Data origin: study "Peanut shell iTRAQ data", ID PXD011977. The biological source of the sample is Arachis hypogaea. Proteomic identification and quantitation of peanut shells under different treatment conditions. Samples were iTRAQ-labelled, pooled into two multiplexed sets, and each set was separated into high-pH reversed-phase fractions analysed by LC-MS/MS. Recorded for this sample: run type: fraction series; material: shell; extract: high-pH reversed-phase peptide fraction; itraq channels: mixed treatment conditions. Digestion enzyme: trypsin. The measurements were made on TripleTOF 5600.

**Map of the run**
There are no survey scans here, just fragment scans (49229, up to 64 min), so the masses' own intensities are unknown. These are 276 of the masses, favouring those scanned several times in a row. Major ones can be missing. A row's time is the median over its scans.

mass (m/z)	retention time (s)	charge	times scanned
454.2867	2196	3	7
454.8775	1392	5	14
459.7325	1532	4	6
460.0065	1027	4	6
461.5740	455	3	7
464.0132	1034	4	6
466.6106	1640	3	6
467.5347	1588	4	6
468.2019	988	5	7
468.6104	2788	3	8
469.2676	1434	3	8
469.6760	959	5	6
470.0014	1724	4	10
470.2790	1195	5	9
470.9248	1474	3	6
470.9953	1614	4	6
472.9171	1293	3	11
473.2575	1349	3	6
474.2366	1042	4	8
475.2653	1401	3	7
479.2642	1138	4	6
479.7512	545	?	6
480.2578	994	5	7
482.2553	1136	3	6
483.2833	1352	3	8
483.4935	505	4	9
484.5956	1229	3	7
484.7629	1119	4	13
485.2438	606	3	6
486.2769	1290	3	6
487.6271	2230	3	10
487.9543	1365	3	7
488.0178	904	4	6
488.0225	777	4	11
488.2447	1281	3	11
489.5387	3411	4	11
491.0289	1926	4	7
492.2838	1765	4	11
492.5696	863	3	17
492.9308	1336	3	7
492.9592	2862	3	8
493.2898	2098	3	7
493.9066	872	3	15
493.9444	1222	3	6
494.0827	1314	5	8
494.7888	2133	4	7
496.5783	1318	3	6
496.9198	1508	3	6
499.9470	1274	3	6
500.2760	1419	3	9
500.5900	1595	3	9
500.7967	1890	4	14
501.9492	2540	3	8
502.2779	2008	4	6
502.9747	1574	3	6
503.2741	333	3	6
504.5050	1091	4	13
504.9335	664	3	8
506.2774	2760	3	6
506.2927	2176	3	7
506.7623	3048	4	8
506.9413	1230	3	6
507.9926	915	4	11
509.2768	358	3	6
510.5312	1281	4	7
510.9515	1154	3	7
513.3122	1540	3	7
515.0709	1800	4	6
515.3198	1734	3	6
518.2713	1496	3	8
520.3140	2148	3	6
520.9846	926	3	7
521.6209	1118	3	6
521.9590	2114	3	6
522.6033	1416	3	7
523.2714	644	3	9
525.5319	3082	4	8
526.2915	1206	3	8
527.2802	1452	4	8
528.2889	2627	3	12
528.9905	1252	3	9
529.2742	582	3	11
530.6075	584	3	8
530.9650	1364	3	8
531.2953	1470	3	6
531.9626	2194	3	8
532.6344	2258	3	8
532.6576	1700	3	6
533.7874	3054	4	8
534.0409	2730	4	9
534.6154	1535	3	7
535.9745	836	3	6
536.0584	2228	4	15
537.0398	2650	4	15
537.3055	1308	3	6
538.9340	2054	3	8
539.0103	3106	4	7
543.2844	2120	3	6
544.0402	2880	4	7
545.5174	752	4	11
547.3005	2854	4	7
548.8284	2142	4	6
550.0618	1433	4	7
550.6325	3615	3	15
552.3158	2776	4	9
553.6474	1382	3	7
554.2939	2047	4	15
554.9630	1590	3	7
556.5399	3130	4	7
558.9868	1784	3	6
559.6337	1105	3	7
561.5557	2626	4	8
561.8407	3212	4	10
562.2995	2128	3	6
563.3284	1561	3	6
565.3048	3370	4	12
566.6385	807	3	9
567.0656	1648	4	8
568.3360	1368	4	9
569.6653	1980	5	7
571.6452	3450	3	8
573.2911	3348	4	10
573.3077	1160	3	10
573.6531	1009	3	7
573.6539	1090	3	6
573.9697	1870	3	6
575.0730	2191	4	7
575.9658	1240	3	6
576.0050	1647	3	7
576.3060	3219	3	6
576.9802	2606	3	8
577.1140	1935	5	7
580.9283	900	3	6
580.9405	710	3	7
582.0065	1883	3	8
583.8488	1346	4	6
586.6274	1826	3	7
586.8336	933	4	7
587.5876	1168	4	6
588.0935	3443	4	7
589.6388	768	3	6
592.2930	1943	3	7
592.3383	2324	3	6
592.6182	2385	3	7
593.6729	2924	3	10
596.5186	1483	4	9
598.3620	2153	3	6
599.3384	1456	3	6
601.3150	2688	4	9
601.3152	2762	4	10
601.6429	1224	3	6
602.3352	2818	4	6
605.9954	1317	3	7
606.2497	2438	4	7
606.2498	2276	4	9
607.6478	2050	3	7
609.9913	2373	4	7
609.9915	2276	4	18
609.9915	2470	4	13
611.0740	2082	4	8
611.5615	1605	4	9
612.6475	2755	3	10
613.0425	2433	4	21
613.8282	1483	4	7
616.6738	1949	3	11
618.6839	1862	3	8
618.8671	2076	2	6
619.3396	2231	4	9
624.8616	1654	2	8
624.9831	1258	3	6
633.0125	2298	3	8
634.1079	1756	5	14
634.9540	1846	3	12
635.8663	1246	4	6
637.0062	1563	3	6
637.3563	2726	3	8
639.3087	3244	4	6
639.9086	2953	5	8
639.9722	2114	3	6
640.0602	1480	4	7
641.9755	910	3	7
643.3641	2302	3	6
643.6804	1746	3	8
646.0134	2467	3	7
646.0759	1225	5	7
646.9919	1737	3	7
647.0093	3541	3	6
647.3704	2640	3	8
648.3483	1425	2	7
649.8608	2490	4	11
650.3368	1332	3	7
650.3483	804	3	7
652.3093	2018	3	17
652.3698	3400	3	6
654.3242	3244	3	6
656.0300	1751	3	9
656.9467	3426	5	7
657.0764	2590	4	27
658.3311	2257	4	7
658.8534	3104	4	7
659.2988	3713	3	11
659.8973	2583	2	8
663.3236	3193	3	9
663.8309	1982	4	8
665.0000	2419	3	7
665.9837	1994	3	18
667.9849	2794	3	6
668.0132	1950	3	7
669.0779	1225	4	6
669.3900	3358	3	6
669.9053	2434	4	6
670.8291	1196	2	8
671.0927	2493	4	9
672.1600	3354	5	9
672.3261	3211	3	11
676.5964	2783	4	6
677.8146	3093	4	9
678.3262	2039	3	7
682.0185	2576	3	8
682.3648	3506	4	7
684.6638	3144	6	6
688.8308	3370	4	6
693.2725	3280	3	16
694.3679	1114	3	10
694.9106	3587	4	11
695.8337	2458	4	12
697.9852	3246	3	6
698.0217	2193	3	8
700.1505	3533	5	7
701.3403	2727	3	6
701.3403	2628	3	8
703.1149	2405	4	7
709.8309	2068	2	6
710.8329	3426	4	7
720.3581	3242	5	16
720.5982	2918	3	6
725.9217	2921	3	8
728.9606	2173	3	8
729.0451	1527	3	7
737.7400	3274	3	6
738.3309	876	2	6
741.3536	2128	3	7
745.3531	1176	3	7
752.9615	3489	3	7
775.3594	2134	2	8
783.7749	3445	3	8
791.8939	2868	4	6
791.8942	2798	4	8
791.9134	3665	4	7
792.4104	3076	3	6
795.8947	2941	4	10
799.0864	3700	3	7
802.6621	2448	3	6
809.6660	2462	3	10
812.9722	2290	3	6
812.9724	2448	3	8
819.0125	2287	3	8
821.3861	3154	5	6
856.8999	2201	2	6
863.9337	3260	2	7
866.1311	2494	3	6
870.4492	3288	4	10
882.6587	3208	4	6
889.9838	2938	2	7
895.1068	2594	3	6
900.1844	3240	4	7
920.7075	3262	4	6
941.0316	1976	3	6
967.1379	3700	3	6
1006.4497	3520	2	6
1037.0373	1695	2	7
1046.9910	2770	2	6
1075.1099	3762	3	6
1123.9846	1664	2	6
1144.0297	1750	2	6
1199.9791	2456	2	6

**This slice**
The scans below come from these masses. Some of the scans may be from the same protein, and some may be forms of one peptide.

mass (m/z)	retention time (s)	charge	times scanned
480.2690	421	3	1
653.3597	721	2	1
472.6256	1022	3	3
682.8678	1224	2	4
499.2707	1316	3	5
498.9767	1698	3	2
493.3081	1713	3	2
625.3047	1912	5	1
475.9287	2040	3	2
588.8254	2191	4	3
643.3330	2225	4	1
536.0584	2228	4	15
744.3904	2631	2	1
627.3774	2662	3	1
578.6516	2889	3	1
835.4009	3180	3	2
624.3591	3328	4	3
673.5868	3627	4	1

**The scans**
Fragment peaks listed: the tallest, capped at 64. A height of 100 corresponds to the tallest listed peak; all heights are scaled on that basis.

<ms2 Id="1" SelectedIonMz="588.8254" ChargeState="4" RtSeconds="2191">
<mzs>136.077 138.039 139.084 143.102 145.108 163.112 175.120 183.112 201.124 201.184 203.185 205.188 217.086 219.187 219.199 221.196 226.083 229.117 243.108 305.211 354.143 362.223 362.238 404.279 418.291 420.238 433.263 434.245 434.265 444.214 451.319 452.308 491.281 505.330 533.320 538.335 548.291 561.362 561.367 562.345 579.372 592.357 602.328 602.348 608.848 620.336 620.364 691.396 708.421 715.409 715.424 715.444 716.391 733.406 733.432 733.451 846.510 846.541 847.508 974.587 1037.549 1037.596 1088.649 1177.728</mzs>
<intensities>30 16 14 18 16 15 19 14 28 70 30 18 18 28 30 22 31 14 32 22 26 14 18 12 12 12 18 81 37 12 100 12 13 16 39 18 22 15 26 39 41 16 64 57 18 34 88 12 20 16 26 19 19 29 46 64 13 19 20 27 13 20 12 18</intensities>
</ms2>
Labelled peaks:
  305.21 whole tag
  434.27 b1
  444.21 int. QVTD
  451.32 y1
  505.33 a2
  533.32 b2
  561.37 y2-H2O
  562.35 y2-NH3
  579.37 y2
  592.36 a3
  602.35 b3-H2O
  620.36 b3
  691.40 y3-NH3
  708.42 y3
  715.42 b4-H2O
  733.43 b4
  846.51 b5
  974.59 b6
  1037.60 y6
  1088.65 b7
Peptide: (itraq8)-EVSLLQNQVTDLEQK(itraq8) (secure)
From: a variant or close relative of WIT1/2 N-terminal helical bundle domain-containing protein (Ahy_A03g016214, A0A445E2K3)

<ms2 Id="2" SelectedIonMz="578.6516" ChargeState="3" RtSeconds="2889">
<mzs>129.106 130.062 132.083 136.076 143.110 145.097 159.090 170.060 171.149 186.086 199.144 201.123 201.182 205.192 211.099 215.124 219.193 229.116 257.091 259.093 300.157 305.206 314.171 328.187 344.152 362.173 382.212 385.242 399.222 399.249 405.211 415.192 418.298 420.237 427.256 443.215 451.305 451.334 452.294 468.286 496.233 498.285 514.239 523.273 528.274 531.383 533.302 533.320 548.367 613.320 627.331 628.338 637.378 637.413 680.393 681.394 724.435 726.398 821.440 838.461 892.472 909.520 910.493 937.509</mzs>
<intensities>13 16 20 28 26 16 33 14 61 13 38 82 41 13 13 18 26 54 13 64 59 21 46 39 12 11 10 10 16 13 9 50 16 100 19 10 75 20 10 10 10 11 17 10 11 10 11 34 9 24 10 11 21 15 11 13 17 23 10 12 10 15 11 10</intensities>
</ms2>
Labelled peaks:
  159.09 imm. W
  171.15 a2
  199.14 b2
  300.16 int. DLA
  314.17 b3
  328.19 int. VDL
  399.22 int. VDLA
  427.26 b4
  451.31 y1
  498.29 b5
  613.32 b6
  637.41 y2
  724.44 y3
  726.40 b7
  821.44 y4-NH3
  838.46 y4
  892.47 y5-NH3
  909.52 y5
Peptide: VVDLADIVANSWK(itraq8) (secure)
From: Glyceraldehyde-3-phosphate dehydrogenase (F8UX79)

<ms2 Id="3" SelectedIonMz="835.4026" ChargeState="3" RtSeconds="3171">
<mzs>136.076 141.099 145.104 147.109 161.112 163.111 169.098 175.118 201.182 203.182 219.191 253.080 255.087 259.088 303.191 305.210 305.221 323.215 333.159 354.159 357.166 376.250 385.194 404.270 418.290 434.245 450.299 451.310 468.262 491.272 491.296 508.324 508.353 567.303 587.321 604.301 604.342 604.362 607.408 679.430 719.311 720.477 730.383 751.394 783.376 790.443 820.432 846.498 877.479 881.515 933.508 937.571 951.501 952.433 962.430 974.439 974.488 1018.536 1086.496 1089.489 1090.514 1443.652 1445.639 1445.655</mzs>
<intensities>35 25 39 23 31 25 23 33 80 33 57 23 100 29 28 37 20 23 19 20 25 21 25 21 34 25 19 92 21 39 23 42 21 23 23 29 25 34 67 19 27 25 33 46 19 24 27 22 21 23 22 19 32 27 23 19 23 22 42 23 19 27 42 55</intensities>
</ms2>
Labelled peaks:
  175.12 y1
  305.21 whole tag
  376.25 b1
  491.27 b2
  604.30 y5
  604.36 b3
  719.31 y6
  751.39 b4
  820.43 b5-H2O
  933.51 b6-H2O
  951.50 b6
  962.43 y8
Peptide: (itraq8)-ADIM(ox)SIFDDLTQDDQDSVR (secure)
From: a variant or close relative of Phosphatase PP2A regulatory subunit A/Splicing factor 3B subunit 1-like HEAT repeat domain-containing protein (Ahy_A05g023057, A0A445D298)

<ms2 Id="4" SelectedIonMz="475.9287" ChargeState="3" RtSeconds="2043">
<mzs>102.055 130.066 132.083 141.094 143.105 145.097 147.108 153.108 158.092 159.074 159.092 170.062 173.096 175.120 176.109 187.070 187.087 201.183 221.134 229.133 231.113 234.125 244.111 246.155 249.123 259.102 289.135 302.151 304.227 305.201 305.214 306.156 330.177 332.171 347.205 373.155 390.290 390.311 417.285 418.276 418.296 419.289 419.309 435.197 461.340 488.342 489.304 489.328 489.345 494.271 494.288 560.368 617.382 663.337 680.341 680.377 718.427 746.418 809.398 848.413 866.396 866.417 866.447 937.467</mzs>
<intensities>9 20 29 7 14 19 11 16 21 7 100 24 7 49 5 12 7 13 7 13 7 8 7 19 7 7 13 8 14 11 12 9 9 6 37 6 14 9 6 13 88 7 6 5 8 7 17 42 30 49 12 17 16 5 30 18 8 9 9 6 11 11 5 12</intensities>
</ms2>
Labelled peaks:
  102.06 imm. E
  158.09 y1-NH3
  159.07 int. GE-CO
  159.09 imm. W
  175.12 y1
  187.07 int. GE
  229.13 y2-NH3
  231.11 int. FT-H2O
  246.16 y2
  249.12 int. FT
  305.21 whole tag
  330.18 y3-NH3
  332.17 y5-NH3++
  347.21 y3
  373.16 int. GEW
  390.31 a1
  418.30 b1
  435.20 int. WFT
  461.34 a2
  489.33 b2
  494.27 y4
  560.37 b3
  617.38 b4
  663.34 y5-NH3
  680.34 y5
  718.43 a5
  746.42 b5
  809.40 y6
  848.41 y7-H2O
  866.42 y7
  937.47 y8
Peptide: (itraq8)-LAAGEWFTAR (secure)
From: Phosphatase PP2A regulatory subunit A/Splicing factor 3B subunit 1-like HEAT repeat domain-containing protein (Ahy_A05g023057, A0A445D298)

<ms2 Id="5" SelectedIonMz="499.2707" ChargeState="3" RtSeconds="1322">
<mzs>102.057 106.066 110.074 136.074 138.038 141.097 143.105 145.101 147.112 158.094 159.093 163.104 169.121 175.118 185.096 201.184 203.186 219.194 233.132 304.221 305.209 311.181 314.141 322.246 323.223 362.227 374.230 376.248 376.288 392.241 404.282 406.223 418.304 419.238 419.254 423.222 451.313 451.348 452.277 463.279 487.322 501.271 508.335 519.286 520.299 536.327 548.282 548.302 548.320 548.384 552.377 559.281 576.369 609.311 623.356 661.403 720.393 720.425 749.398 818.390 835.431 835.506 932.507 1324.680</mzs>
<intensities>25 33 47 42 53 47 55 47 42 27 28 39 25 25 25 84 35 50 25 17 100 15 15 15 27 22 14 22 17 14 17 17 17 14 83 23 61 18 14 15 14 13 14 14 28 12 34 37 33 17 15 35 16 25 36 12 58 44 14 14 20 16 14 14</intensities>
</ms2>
Labelled peaks:
  102.06 imm. E
  158.09 y1-NH3
  175.12 y1
  305.21 whole tag
  406.22 y3-NH3
  419.25 b1
  423.22 y3
  519.29 y4-NH3
  520.30 a2
  536.33 y4
  548.30 b2
  623.36 y5
  661.40 b3
  720.39 y6
  818.39 y7-NH3
  835.43 y7
Peptide: (itraq8)-NEIDPSLTFR (secure)
From: Succinate dehydrogenase [ubiquinone] iron-sulfur subunit, mitochondrial (Ahy_B06g084911, A0A444YT04)

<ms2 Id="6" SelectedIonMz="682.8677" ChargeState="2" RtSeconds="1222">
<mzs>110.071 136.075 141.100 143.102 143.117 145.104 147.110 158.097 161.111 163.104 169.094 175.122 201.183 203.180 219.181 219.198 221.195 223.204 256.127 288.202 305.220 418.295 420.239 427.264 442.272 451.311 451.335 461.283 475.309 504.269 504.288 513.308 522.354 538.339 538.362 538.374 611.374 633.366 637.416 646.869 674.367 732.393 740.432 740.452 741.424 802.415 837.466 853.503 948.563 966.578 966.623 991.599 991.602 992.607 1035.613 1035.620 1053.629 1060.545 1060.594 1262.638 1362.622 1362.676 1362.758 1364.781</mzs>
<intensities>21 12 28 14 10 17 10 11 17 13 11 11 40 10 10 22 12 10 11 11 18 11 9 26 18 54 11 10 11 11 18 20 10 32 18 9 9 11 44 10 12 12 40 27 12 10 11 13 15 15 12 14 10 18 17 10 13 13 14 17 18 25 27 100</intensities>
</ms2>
Labelled peaks:
  158.10 y1-NH3
  175.12 y1
  504.27 y4
  633.37 b3
  674.37 prec-NH3++
  732.39 y6
  1364.78 prec
Peptide: (itraq8)-SQILDLESR (probable)
From: WIT1/2 N-terminal helical bundle domain-containing protein (Ahy_A03g016214, A0A445E2K3)

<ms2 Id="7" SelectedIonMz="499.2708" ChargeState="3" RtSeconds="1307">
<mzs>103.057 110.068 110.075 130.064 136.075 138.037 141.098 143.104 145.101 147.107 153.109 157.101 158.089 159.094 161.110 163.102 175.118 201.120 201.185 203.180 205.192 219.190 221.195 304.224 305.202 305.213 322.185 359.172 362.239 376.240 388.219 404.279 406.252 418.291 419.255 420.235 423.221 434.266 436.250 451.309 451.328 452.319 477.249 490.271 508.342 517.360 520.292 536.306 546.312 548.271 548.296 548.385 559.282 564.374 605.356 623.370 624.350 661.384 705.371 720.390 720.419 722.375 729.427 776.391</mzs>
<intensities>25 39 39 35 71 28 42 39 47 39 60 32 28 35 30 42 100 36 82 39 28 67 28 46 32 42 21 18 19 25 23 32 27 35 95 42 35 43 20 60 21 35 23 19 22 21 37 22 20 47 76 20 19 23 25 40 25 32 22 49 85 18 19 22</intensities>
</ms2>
The same precursor as scan 5 and at about the same time. The peaks in common include scan 5's b1, b2, y1, y3, y5 and y6.
Labelled peaks:
  158.09 y1-NH3
  175.12 y1
  305.21 whole tag
  322.19 y2
  419.26 b1
  423.22 y3
  520.29 a2
  536.31 y4
  548.30 b2
  605.36 y5-H2O
  623.37 y5
  661.38 b3
  720.39 y6
  776.39 b4
Peptide: (itraq8)-NEIDPSLTFR (secure)
From: Succinate dehydrogenase [ubiquinone] iron-sulfur subunit, mitochondrial (Ahy_B06g084911, A0A444YT04)

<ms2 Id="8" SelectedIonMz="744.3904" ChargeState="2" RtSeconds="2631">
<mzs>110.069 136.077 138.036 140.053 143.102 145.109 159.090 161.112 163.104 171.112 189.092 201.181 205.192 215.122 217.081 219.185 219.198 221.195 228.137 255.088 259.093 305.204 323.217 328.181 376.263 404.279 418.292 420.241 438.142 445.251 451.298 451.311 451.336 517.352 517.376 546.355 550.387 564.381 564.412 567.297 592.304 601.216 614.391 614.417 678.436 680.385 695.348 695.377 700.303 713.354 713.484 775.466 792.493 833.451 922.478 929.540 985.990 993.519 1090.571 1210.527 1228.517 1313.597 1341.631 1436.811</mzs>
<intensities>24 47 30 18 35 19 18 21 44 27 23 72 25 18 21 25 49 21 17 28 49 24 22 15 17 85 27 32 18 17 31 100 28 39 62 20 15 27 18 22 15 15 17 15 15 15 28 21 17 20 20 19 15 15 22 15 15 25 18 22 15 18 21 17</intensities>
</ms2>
Labelled peaks: none
Peptide: unassigned

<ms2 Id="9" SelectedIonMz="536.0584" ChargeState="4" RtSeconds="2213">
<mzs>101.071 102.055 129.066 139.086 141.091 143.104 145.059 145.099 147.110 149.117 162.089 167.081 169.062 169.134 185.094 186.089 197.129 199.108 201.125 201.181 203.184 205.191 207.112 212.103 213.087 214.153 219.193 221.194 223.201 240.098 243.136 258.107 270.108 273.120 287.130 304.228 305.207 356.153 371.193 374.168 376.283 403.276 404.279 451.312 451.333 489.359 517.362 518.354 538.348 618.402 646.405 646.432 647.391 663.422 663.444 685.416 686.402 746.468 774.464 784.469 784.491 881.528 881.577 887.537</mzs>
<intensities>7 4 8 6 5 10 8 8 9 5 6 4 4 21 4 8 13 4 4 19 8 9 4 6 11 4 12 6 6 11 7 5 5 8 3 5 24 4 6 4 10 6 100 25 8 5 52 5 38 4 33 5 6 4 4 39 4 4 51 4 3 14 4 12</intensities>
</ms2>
Labelled peaks:
  101.07 imm. Q
  102.06 imm. E
  145.06 int. SG
  169.13 int. PV-CO
  186.09 int. GQ
  197.13 int. PV
  199.11 int. TP
  201.13 int. LS
  240.10 int. EQ-H2O
  243.14 int. LE
  258.11 int. EQ
  273.12 int. SGQ
  287.13 int. GQT
  305.21 whole tag
  371.19 int. LEQ
  374.17 int. SGQT
  376.28 a1
  404.28 b1
  451.31 y1
  517.36 b2
  538.35 y2
  618.40 a3
  646.41 b3
  685.42 y3
  746.47 a4
  774.46 b4
  784.49 y4
  881.53 y5
  887.54 b5
Peptide: (itraq8)-VLEQLSGQTPVFSK(itraq8) (secure)
From: 60S ribosomal protein L11 (Ahy_B10g100608, A0A444WXD7)

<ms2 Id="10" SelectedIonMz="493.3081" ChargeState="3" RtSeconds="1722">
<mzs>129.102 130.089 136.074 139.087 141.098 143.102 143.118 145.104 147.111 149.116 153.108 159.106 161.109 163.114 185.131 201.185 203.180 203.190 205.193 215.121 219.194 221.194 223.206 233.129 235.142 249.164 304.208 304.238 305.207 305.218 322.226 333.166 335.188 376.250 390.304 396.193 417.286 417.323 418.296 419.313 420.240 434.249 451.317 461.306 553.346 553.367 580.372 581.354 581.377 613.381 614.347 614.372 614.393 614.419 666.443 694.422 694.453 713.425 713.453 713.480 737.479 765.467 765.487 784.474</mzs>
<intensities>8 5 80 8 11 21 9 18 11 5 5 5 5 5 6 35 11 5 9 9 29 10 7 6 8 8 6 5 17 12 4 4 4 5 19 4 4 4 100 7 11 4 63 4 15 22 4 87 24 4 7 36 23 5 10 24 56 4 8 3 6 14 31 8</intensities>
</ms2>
Labelled peaks:
  136.07 imm. Y
  185.13 int. LA
  390.30 a1
  418.30 b1
  451.32 y1
  553.37 a2
  581.35 b2
  614.37 y2
  666.44 a3
  694.45 b3
  713.45 y3
  737.48 a4
  765.49 b4
  784.47 y4
Peptide: (itraq8)-IYLAVYK(itraq8) (secure)
From: Uncharacterized protein (Ahy_A10g046936, A0A445B100)

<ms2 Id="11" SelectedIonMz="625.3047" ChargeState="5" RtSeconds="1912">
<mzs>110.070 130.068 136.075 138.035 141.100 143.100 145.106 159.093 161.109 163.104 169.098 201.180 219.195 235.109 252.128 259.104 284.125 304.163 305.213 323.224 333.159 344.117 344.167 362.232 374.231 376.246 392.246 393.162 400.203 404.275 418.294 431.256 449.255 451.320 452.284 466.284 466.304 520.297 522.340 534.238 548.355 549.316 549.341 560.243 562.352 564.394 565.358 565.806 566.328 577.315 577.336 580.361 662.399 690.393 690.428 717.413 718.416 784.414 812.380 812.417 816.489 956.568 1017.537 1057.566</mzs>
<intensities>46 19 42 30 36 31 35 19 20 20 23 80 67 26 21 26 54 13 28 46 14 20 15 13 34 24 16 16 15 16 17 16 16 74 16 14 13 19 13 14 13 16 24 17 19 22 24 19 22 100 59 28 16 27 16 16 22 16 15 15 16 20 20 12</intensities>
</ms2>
Labelled peaks:
  110.07 imm. H
  284.13 int. PAD
  305.21 whole tag
  344.12 int. NDN
  392.25 b1
  431.26 b2-H2O
  449.26 b2
  451.32 y1
  549.34 a3
  562.35 y2-H2O
  565.81 y7++
  577.32 b3
  580.36 y2
  690.39 b4
  717.41 y3
  1017.54 y6
Peptide: (itraq8)-SGQLPADFEGLNDNMVLDNAHEK(itraq8) (probable)
From: U2A'/phosphoprotein 32 family A C-terminal domain-containing protein (Ahy_A04g019610, A0A445DG83)

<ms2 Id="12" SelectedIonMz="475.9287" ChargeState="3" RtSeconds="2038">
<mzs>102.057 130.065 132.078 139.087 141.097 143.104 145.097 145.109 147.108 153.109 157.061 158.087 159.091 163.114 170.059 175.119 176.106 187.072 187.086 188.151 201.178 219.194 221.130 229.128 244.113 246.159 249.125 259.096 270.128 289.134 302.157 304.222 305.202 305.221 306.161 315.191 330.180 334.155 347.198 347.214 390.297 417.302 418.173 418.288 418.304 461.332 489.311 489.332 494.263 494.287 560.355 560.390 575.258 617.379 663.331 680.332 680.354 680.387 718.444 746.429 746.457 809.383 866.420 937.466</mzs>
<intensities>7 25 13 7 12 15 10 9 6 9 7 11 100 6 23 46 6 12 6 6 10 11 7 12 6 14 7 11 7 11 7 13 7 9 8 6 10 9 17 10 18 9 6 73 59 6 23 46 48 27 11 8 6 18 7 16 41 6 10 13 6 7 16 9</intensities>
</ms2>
Same precursor as scan 4 and at about the same time. Recurring here: scan 4's y1, y2, y3, y4, y5, y6, y7 and y8.
Labelled peaks:
  102.06 imm. E
  158.09 y1-NH3
  159.09 imm. W
  175.12 y1
  187.07 int. GE
  221.13 int. FT-CO
  229.13 y2-NH3
  246.16 y2
  249.13 int. FT
  306.16 int. WF-CO
  330.18 y3-NH3
  334.16 int. WF
  347.20 y3
  390.30 a1
  418.30 b1
  461.33 a2
  489.33 b2
  494.26 y4
  560.36 b3
  617.38 b4
  663.33 y5-NH3
  680.35 y5
  718.44 a5
  746.43 b5
  809.38 y6
  866.42 y7
  937.47 y8
Peptide: (itraq8)-LAAGEWFTAR (secure)
From: Phosphatase PP2A regulatory subunit A/Splicing factor 3B subunit 1-like HEAT repeat domain-containing protein (Ahy_A05g023057, A0A445D298)

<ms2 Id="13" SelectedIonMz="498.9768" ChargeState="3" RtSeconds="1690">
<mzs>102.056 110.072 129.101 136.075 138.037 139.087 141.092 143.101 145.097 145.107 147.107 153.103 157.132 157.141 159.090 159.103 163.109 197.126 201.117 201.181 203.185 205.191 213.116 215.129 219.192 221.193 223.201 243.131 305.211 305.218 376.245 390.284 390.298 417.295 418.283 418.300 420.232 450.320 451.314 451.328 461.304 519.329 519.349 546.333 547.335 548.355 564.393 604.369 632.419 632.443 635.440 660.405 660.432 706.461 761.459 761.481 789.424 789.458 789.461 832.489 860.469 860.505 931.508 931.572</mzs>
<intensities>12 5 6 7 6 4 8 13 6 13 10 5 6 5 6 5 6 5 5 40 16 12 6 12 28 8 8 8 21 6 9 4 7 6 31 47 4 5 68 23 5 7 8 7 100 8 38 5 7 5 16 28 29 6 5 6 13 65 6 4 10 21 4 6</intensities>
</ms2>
Labelled peaks:
  102.06 imm. E
  305.21 whole tag
  390.30 a1
  418.30 b1
  451.31 y1
  519.35 a2
  547.34 b2
  564.39 y2
  632.42 a3
  635.44 y3
  660.43 b3
  706.46 y4
  761.46 a4
  789.46 b4
  860.51 b5
  931.57 b6
Peptide: (itraq8)-LELEAALK(itraq8) (secure)
From: WIT1/2 N-terminal helical bundle domain-containing protein (Ahy_A03g016214, A0A445E2K3)

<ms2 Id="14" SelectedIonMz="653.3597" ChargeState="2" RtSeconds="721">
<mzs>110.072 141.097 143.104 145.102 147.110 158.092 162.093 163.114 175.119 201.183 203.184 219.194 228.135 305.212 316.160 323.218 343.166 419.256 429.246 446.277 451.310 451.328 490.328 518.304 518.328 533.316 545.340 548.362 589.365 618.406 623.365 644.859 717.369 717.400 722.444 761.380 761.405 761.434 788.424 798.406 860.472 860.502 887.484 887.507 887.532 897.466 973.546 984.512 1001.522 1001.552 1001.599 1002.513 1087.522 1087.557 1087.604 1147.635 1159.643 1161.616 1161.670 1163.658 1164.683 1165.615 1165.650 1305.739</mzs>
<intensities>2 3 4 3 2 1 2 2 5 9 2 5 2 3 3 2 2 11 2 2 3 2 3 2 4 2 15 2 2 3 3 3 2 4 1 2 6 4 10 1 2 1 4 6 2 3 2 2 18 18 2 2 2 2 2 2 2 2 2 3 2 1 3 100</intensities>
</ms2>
Labelled peaks:
  158.09 y1-NH3
  175.12 y1
  228.14 int. VAG
  305.21 whole tag
  316.16 y3-NH3
  343.17 int. VAGD
  419.26 b1
  429.25 y4-NH3
  446.28 y4
  490.33 a2
  518.33 b2
  545.34 y5
  589.37 b3
  644.86 prec-NH3++
  717.40 y7
  761.41 b5
  788.42 y8
  860.47 b6
  887.48 y9
  973.55 b7
  1305.74 prec
Peptide: (itraq8)-NVAGDVIGTR (secure)
From: Chlorophyll a-b binding protein, chloroplastic (Ahy_A02g006766, A0A445EAT1)

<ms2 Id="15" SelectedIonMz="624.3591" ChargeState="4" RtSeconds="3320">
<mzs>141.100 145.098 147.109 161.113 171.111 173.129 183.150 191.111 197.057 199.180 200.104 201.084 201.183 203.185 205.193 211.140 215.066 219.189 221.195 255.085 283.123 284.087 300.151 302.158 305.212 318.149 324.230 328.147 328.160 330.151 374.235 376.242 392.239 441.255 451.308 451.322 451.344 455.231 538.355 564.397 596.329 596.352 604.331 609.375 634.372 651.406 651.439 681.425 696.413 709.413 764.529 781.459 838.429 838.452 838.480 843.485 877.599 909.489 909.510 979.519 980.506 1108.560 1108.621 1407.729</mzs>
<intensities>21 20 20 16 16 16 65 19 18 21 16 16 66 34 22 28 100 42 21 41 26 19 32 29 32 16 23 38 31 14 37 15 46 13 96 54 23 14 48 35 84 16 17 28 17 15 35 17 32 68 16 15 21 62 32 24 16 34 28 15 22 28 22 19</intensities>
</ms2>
Labelled peaks:
  300.15 int. GLE
  305.21 whole tag
  324.23 int. PIL
  374.24 y4-NH3++
  392.24 b1
  451.32 y1
  564.40 y2
  596.33 b3
  651.44 y3
  681.43 a4
  709.41 b4
  764.53 y4
  838.45 b5
  877.60 y5
  909.49 b6
  980.51 b7
  1108.56 b8
  1407.73 b11
Peptide: (itraq8)-SFGLEAAQVAEPILLSIK(itraq8) (secure)
From: WPP domain-containing protein (Ahy_A02g008116, A0A445EE22)

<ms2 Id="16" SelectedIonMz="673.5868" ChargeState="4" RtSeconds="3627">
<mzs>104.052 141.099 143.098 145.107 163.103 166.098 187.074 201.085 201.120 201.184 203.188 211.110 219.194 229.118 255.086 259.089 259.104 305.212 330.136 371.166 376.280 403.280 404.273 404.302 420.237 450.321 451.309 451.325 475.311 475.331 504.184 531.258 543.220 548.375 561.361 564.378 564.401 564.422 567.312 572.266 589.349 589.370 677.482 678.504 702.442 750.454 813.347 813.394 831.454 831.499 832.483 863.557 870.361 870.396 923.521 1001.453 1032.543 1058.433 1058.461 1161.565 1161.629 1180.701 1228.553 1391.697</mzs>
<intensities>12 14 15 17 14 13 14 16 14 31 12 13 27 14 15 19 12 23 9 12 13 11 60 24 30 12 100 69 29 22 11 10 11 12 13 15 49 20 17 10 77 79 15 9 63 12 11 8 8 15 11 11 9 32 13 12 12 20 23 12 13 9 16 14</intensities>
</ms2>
Labelled peaks:
  104.05 imm. M
  305.21 whole tag
  420.24 b1
  451.33 y1
  564.40 y2
  567.31 b2
  750.45 y4
  813.39 b4
  863.56 y5
  870.40 b5
  1001.45 b6
  1058.46 b7
  1228.55 b9
Peptide: (itraq8)-DFMDGMGLGMIVEQLGELK(itraq8) (secure)
From: ArsA/GET3 Anion-transporting ATPase-like domain-containing protein (Ahy_B09g098931, A0A444XSM9)
Another precursor seems to contribute: (itraq8)-VANIESGGEFTVSSAEEIIK(itraq8) (4+, m/z 672.85): b3 589.37, y3 677.48, b4 702.44, b5 831.50

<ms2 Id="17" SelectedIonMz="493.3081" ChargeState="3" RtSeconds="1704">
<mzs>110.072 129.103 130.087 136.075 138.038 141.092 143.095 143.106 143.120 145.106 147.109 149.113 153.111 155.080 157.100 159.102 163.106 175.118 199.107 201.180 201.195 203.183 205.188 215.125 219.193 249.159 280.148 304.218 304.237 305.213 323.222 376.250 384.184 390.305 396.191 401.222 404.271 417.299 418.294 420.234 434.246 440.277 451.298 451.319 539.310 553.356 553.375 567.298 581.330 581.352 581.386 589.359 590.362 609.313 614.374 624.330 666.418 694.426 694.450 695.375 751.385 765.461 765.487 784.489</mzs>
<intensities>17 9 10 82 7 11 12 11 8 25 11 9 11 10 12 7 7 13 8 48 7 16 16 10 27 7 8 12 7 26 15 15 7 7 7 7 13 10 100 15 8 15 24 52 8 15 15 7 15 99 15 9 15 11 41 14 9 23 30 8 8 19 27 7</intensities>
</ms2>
The same precursor as scan 10 and at about the same time. Recurring here: that scan's b1, b2, b3, b4, y1, y2 and y4.
Labelled peaks:
  136.08 imm. Y
  305.21 whole tag
  390.31 a1
  418.29 b1
  451.32 y1
  553.36 a2
  581.35 b2
  614.37 y2
  694.45 b3
  765.49 b4
  784.49 y4
Peptide: (itraq8)-IYLAVYK(itraq8) (secure)
From: Uncharacterized protein (Ahy_A10g046936, A0A445B100)

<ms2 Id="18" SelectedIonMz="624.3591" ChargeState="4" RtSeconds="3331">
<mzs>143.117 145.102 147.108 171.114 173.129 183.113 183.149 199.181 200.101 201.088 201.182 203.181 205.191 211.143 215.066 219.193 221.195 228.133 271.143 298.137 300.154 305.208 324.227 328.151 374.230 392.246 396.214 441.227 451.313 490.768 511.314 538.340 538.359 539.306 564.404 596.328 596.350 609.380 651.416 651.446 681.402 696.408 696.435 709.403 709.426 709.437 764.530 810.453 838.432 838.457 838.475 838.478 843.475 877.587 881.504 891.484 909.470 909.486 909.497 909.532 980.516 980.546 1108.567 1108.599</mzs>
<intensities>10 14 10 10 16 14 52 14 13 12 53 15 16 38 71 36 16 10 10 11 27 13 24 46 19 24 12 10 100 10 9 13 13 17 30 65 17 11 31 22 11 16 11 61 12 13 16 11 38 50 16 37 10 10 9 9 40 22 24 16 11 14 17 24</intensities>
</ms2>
Same precursor as scan 15 and at about the same time. Shared peaks include that scan's b4, b5, b6, y1, y2, y3, y4 and y5.
Labelled peaks:
  271.14 int. AAQ
  298.14 int. AEP
  300.15 int. GLE
  305.21 whole tag
  324.23 int. PIL
  392.25 b1
  451.31 y1
  511.31 a2
  539.31 b2
  564.40 y2
  596.33 b3
  651.45 y3
  709.43 b4
  764.53 y4
  838.46 b5
  877.59 y5
  881.50 a6
  891.48 b6-H2O
  909.50 b6
  980.55 b7
  1108.60 b8
Peptide: (itraq8)-SFGLEAAQVAEPILLSIK(itraq8) (secure)
From: WPP domain-containing protein (Ahy_A02g008116, A0A445EE22)

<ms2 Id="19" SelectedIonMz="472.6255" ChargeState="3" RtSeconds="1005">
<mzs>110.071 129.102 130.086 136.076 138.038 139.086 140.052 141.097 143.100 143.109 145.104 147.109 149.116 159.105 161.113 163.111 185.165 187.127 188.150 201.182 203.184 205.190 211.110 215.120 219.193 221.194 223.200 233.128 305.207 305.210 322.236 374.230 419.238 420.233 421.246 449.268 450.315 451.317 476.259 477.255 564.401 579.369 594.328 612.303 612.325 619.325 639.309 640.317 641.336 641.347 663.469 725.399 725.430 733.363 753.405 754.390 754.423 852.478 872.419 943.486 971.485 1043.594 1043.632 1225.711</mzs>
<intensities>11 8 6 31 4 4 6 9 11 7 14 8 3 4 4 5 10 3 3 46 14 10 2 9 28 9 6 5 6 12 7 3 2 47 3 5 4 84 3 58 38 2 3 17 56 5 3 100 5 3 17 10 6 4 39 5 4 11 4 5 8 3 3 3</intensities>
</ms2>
Labelled peaks:
  136.08 imm. Y
  305.21 whole tag
  420.23 b1
  449.27 a2
  451.32 y1
  477.26 b2
  564.40 y2
  612.33 a3
  640.32 b3
  663.47 y3
  753.41 b4
  852.48 b5
Peptide: (itraq8)-N(deam)GYIVIK(itraq8) (secure)
From: Eukaryotic translation initiation factor 5A (IF5A, J7LMM2)

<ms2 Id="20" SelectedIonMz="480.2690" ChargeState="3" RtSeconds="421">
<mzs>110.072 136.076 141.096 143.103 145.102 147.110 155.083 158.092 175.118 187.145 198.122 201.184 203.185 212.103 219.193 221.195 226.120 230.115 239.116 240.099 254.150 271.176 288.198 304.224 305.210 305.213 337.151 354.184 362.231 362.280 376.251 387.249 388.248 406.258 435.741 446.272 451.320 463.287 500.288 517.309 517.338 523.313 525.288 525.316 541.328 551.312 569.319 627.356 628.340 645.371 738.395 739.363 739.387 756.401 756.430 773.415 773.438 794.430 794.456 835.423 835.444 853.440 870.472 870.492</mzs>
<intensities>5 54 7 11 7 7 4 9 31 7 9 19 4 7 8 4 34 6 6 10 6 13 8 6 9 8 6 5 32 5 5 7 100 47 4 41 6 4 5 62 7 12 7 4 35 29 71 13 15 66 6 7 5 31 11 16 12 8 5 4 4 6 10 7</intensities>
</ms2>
Labelled peaks:
  136.08 imm. Y
  158.09 y1-NH3
  175.12 y1
  198.12 int. PQ-CO
  212.10 int. AGT-H2O
  226.12 int. PQ
  230.12 int. AGT
  271.18 y2-NH3
  288.20 y2
  305.21 whole tag
  406.26 b1
  435.74 y8++
  446.27 y4
  500.29 y5-NH3
  517.31 y5
  541.33 a2
  551.31 b2-H2O
  569.32 b2
  627.36 y6-H2O
  628.34 y6-NH3
  645.37 y6
  756.40 y7-NH3
  773.44 y7
  794.43 b4
  853.44 y8-NH3
  870.47 y8
Peptide: (itraq8)-TYPQQAGTIR (secure)
From: Eukaryotic translation initiation factor 5A (IF5A, J7LMM2)

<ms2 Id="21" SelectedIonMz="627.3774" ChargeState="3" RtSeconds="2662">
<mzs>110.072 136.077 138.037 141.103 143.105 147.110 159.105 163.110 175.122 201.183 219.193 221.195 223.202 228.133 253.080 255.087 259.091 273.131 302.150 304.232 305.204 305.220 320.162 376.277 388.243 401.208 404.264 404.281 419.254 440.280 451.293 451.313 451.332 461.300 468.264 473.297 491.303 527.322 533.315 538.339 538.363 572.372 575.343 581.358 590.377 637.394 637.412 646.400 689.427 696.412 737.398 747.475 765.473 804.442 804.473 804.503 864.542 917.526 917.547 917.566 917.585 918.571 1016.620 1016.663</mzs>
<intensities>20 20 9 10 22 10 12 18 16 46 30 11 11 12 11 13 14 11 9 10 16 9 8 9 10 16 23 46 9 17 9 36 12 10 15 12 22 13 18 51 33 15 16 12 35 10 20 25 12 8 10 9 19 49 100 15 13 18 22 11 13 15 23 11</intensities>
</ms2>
Labelled peaks:
  376.28 a1
  404.28 b1
  440.28 int. LVVQ
  451.31 y1
  473.30 b2-H2O
  491.30 b2
  538.34 y2
  572.37 b3-H2O
  590.38 b3
  637.39 y9-NH3++
  637.41 y3
  689.43 b4
  747.48 y4-H2O
  765.47 y4
  804.47 b5
  864.54 y5
  917.57 b6
  1016.62 b7
Peptide: (itraq8)-VSVVDLVVQVSK(itraq8) (secure)
From: Glyceraldehyde-3-phosphate dehydrogenase (F8UX79)

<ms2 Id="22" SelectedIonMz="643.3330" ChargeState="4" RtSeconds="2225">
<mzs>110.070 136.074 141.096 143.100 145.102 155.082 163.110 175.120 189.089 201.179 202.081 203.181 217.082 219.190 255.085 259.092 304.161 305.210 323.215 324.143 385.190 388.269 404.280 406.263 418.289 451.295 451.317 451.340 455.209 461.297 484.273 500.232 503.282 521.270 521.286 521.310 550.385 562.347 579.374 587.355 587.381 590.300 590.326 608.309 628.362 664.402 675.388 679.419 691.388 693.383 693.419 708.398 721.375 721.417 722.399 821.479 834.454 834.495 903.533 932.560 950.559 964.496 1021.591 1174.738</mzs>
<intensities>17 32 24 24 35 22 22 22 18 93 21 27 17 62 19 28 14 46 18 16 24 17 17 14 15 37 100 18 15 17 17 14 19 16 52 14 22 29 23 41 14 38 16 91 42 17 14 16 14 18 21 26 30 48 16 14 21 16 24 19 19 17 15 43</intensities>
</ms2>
Labelled peaks:
  305.21 whole tag
  406.26 b1
  451.32 y1
  500.23 int. ELEQ
  503.28 b2-H2O
  521.29 b2
  562.35 y2-NH3
  579.37 y2
  590.30 b3-H2O
  608.31 b3
  691.39 y3-NH3
  708.40 y3
  721.42 b4
  821.48 y4
  834.50 b5
  903.53 b6-H2O
  932.56 y5-H2O
  950.56 y5
  1021.59 y6
Peptide: (itraq8)-TDSLLSEALSNNAELEQK(itraq8) (secure)
From: WIT1/2 N-terminal helical bundle domain-containing protein (Ahy_A03g016214, A0A445E2K3)

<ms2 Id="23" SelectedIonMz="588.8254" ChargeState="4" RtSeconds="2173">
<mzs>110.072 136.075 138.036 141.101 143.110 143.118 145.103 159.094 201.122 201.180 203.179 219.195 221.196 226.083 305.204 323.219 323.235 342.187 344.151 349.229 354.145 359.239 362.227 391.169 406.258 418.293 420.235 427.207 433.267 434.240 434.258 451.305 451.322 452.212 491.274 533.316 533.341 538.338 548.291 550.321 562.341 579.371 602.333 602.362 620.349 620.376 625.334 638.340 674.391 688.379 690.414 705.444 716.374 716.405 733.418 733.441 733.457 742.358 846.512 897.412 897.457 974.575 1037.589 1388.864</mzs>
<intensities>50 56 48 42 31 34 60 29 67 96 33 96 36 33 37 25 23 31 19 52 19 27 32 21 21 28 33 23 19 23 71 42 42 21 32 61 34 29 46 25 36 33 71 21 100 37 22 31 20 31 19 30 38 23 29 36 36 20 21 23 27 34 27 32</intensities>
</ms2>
Same precursor as scan 1 and at about the same time. The peaks in common include that scan's b2, b3, b4, b5, b6, y1, y2 and y6.
Labelled peaks:
  406.26 a1
  434.26 b1
  451.32 y1
  533.32 b2
  562.34 y2-NH3
  579.37 y2
  602.33 b3-H2O
  620.35 b3
  690.41 y3-H2O
  705.44 a4
  733.44 b4
  846.51 b5
  974.58 b6
  1037.59 y6
Peptide: (itraq8)-EVSLLQNQVTDLEQK(itraq8) (secure)
From: a variant or close relative of WIT1/2 N-terminal helical bundle domain-containing protein (Ahy_A03g016214, A0A445E2K3)

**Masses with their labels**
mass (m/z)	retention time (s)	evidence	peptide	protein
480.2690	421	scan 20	(itraq8)-TYPQQAGTIR	IF5A
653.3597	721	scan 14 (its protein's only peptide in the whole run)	(itraq8)-NVAGDVIGTR	Chlorophyll a-b binding protein, chloroplastic (A0A445EAT1) (rests on one peptide)
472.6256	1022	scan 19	(itraq8)-N(deam)GYIVIK(itraq8)	IF5A
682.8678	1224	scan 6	(itraq8)-SQILDLESR	WIT1/2 N-terminal helical bundle domain-containing protein (A0A445E2K3)
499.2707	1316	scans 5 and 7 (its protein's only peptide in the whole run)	(itraq8)-NEIDPSLTFR	Succinate dehydrogenase [ubiquinone] iron-sulfur subunit, mitochondrial (A0A444YT04) (rests on one peptide)
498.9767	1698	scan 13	(itraq8)-LELEAALK(itraq8)	WIT1/2 N-terminal helical bundle domain-containing protein (A0A445E2K3)
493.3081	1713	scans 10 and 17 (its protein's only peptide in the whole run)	(itraq8)-IYLAVYK(itraq8)	Uncharacterized protein (A0A445B100) (rests on one peptide)
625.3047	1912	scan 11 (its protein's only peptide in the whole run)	(itraq8)-SGQLPADFEGLNDNMVLDNAHEK(itraq8)	U2A'/phosphoprotein 32 family A C-terminal domain-containing protein (A0A445DG83) (rests on one peptide)
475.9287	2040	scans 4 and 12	(itraq8)-LAAGEWFTAR	Phosphatase PP2A regulatory subunit A/Splicing factor 3B subunit 1-like HEAT repeat domain-containing protein (A0A445D298)
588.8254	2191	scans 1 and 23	(itraq8)-EVSLLQNQVTDLEQK(itraq8)	a variant or close relative of WIT1/2 N-terminal helical bundle domain-containing protein (A0A445E2K3)
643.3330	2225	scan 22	(itraq8)-TDSLLSEALSNNAELEQK(itraq8)	WIT1/2 N-terminal helical bundle domain-containing protein (A0A445E2K3)
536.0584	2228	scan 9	(itraq8)-VLEQLSGQTPVFSK(itraq8)	60S ribosomal protein L11 (A0A444WXD7)
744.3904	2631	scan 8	no label	-
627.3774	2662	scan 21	(itraq8)-VSVVDLVVQVSK(itraq8)	Glyceraldehyde-3-phosphate dehydrogenase (F8UX79)
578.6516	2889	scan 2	VVDLADIVANSWK(itraq8)	Glyceraldehyde-3-phosphate dehydrogenase (F8UX79)
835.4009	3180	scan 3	(itraq8)-ADIM(ox)SIFDDLTQDDQDSVR	a variant or close relative of Phosphatase PP2A regulatory subunit A/Splicing factor 3B subunit 1-like HEAT repeat domain-containing protein (A0A445D298)
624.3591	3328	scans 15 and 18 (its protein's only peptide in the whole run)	(itraq8)-SFGLEAAQVAEPILLSIK(itraq8)	WPP domain-containing protein (A0A445EE22) (rests on one peptide)
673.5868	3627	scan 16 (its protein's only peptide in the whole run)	(itraq8)-DFMDGMGLGMIVEQLGELK(itraq8)	ArsA/GET3 Anion-transporting ATPase-like domain-containing protein (A0A444XSM9) (rests on one peptide)

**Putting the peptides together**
- Scans 1, 6, 13, 22 and 23: 4 peptides of WIT1/2 N-terminal helical bundle domain-containing protein (Ahy_A03g016214, A0A445E2K3) or of its close relatives.
- Scans 2 and 21: 2 peptides of Glyceraldehyde-3-phosphate dehydrogenase (F8UX79). These scans cover residues 309-320 and 393-405 of its 405 residues.
- Scans 3, 4 and 12: 2 peptides of Phosphatase PP2A regulatory subunit A/Splicing factor 3B subunit 1-like HEAT repeat domain-containing protein (Ahy_A05g023057, A0A445D298) or of its close relatives.
- Scans 19 and 20: 2 peptides of Eukaryotic translation initiation factor 5A (IF5A, J7LMM2). These scans cover residues 19-28 and 30-36 of its 160 residues.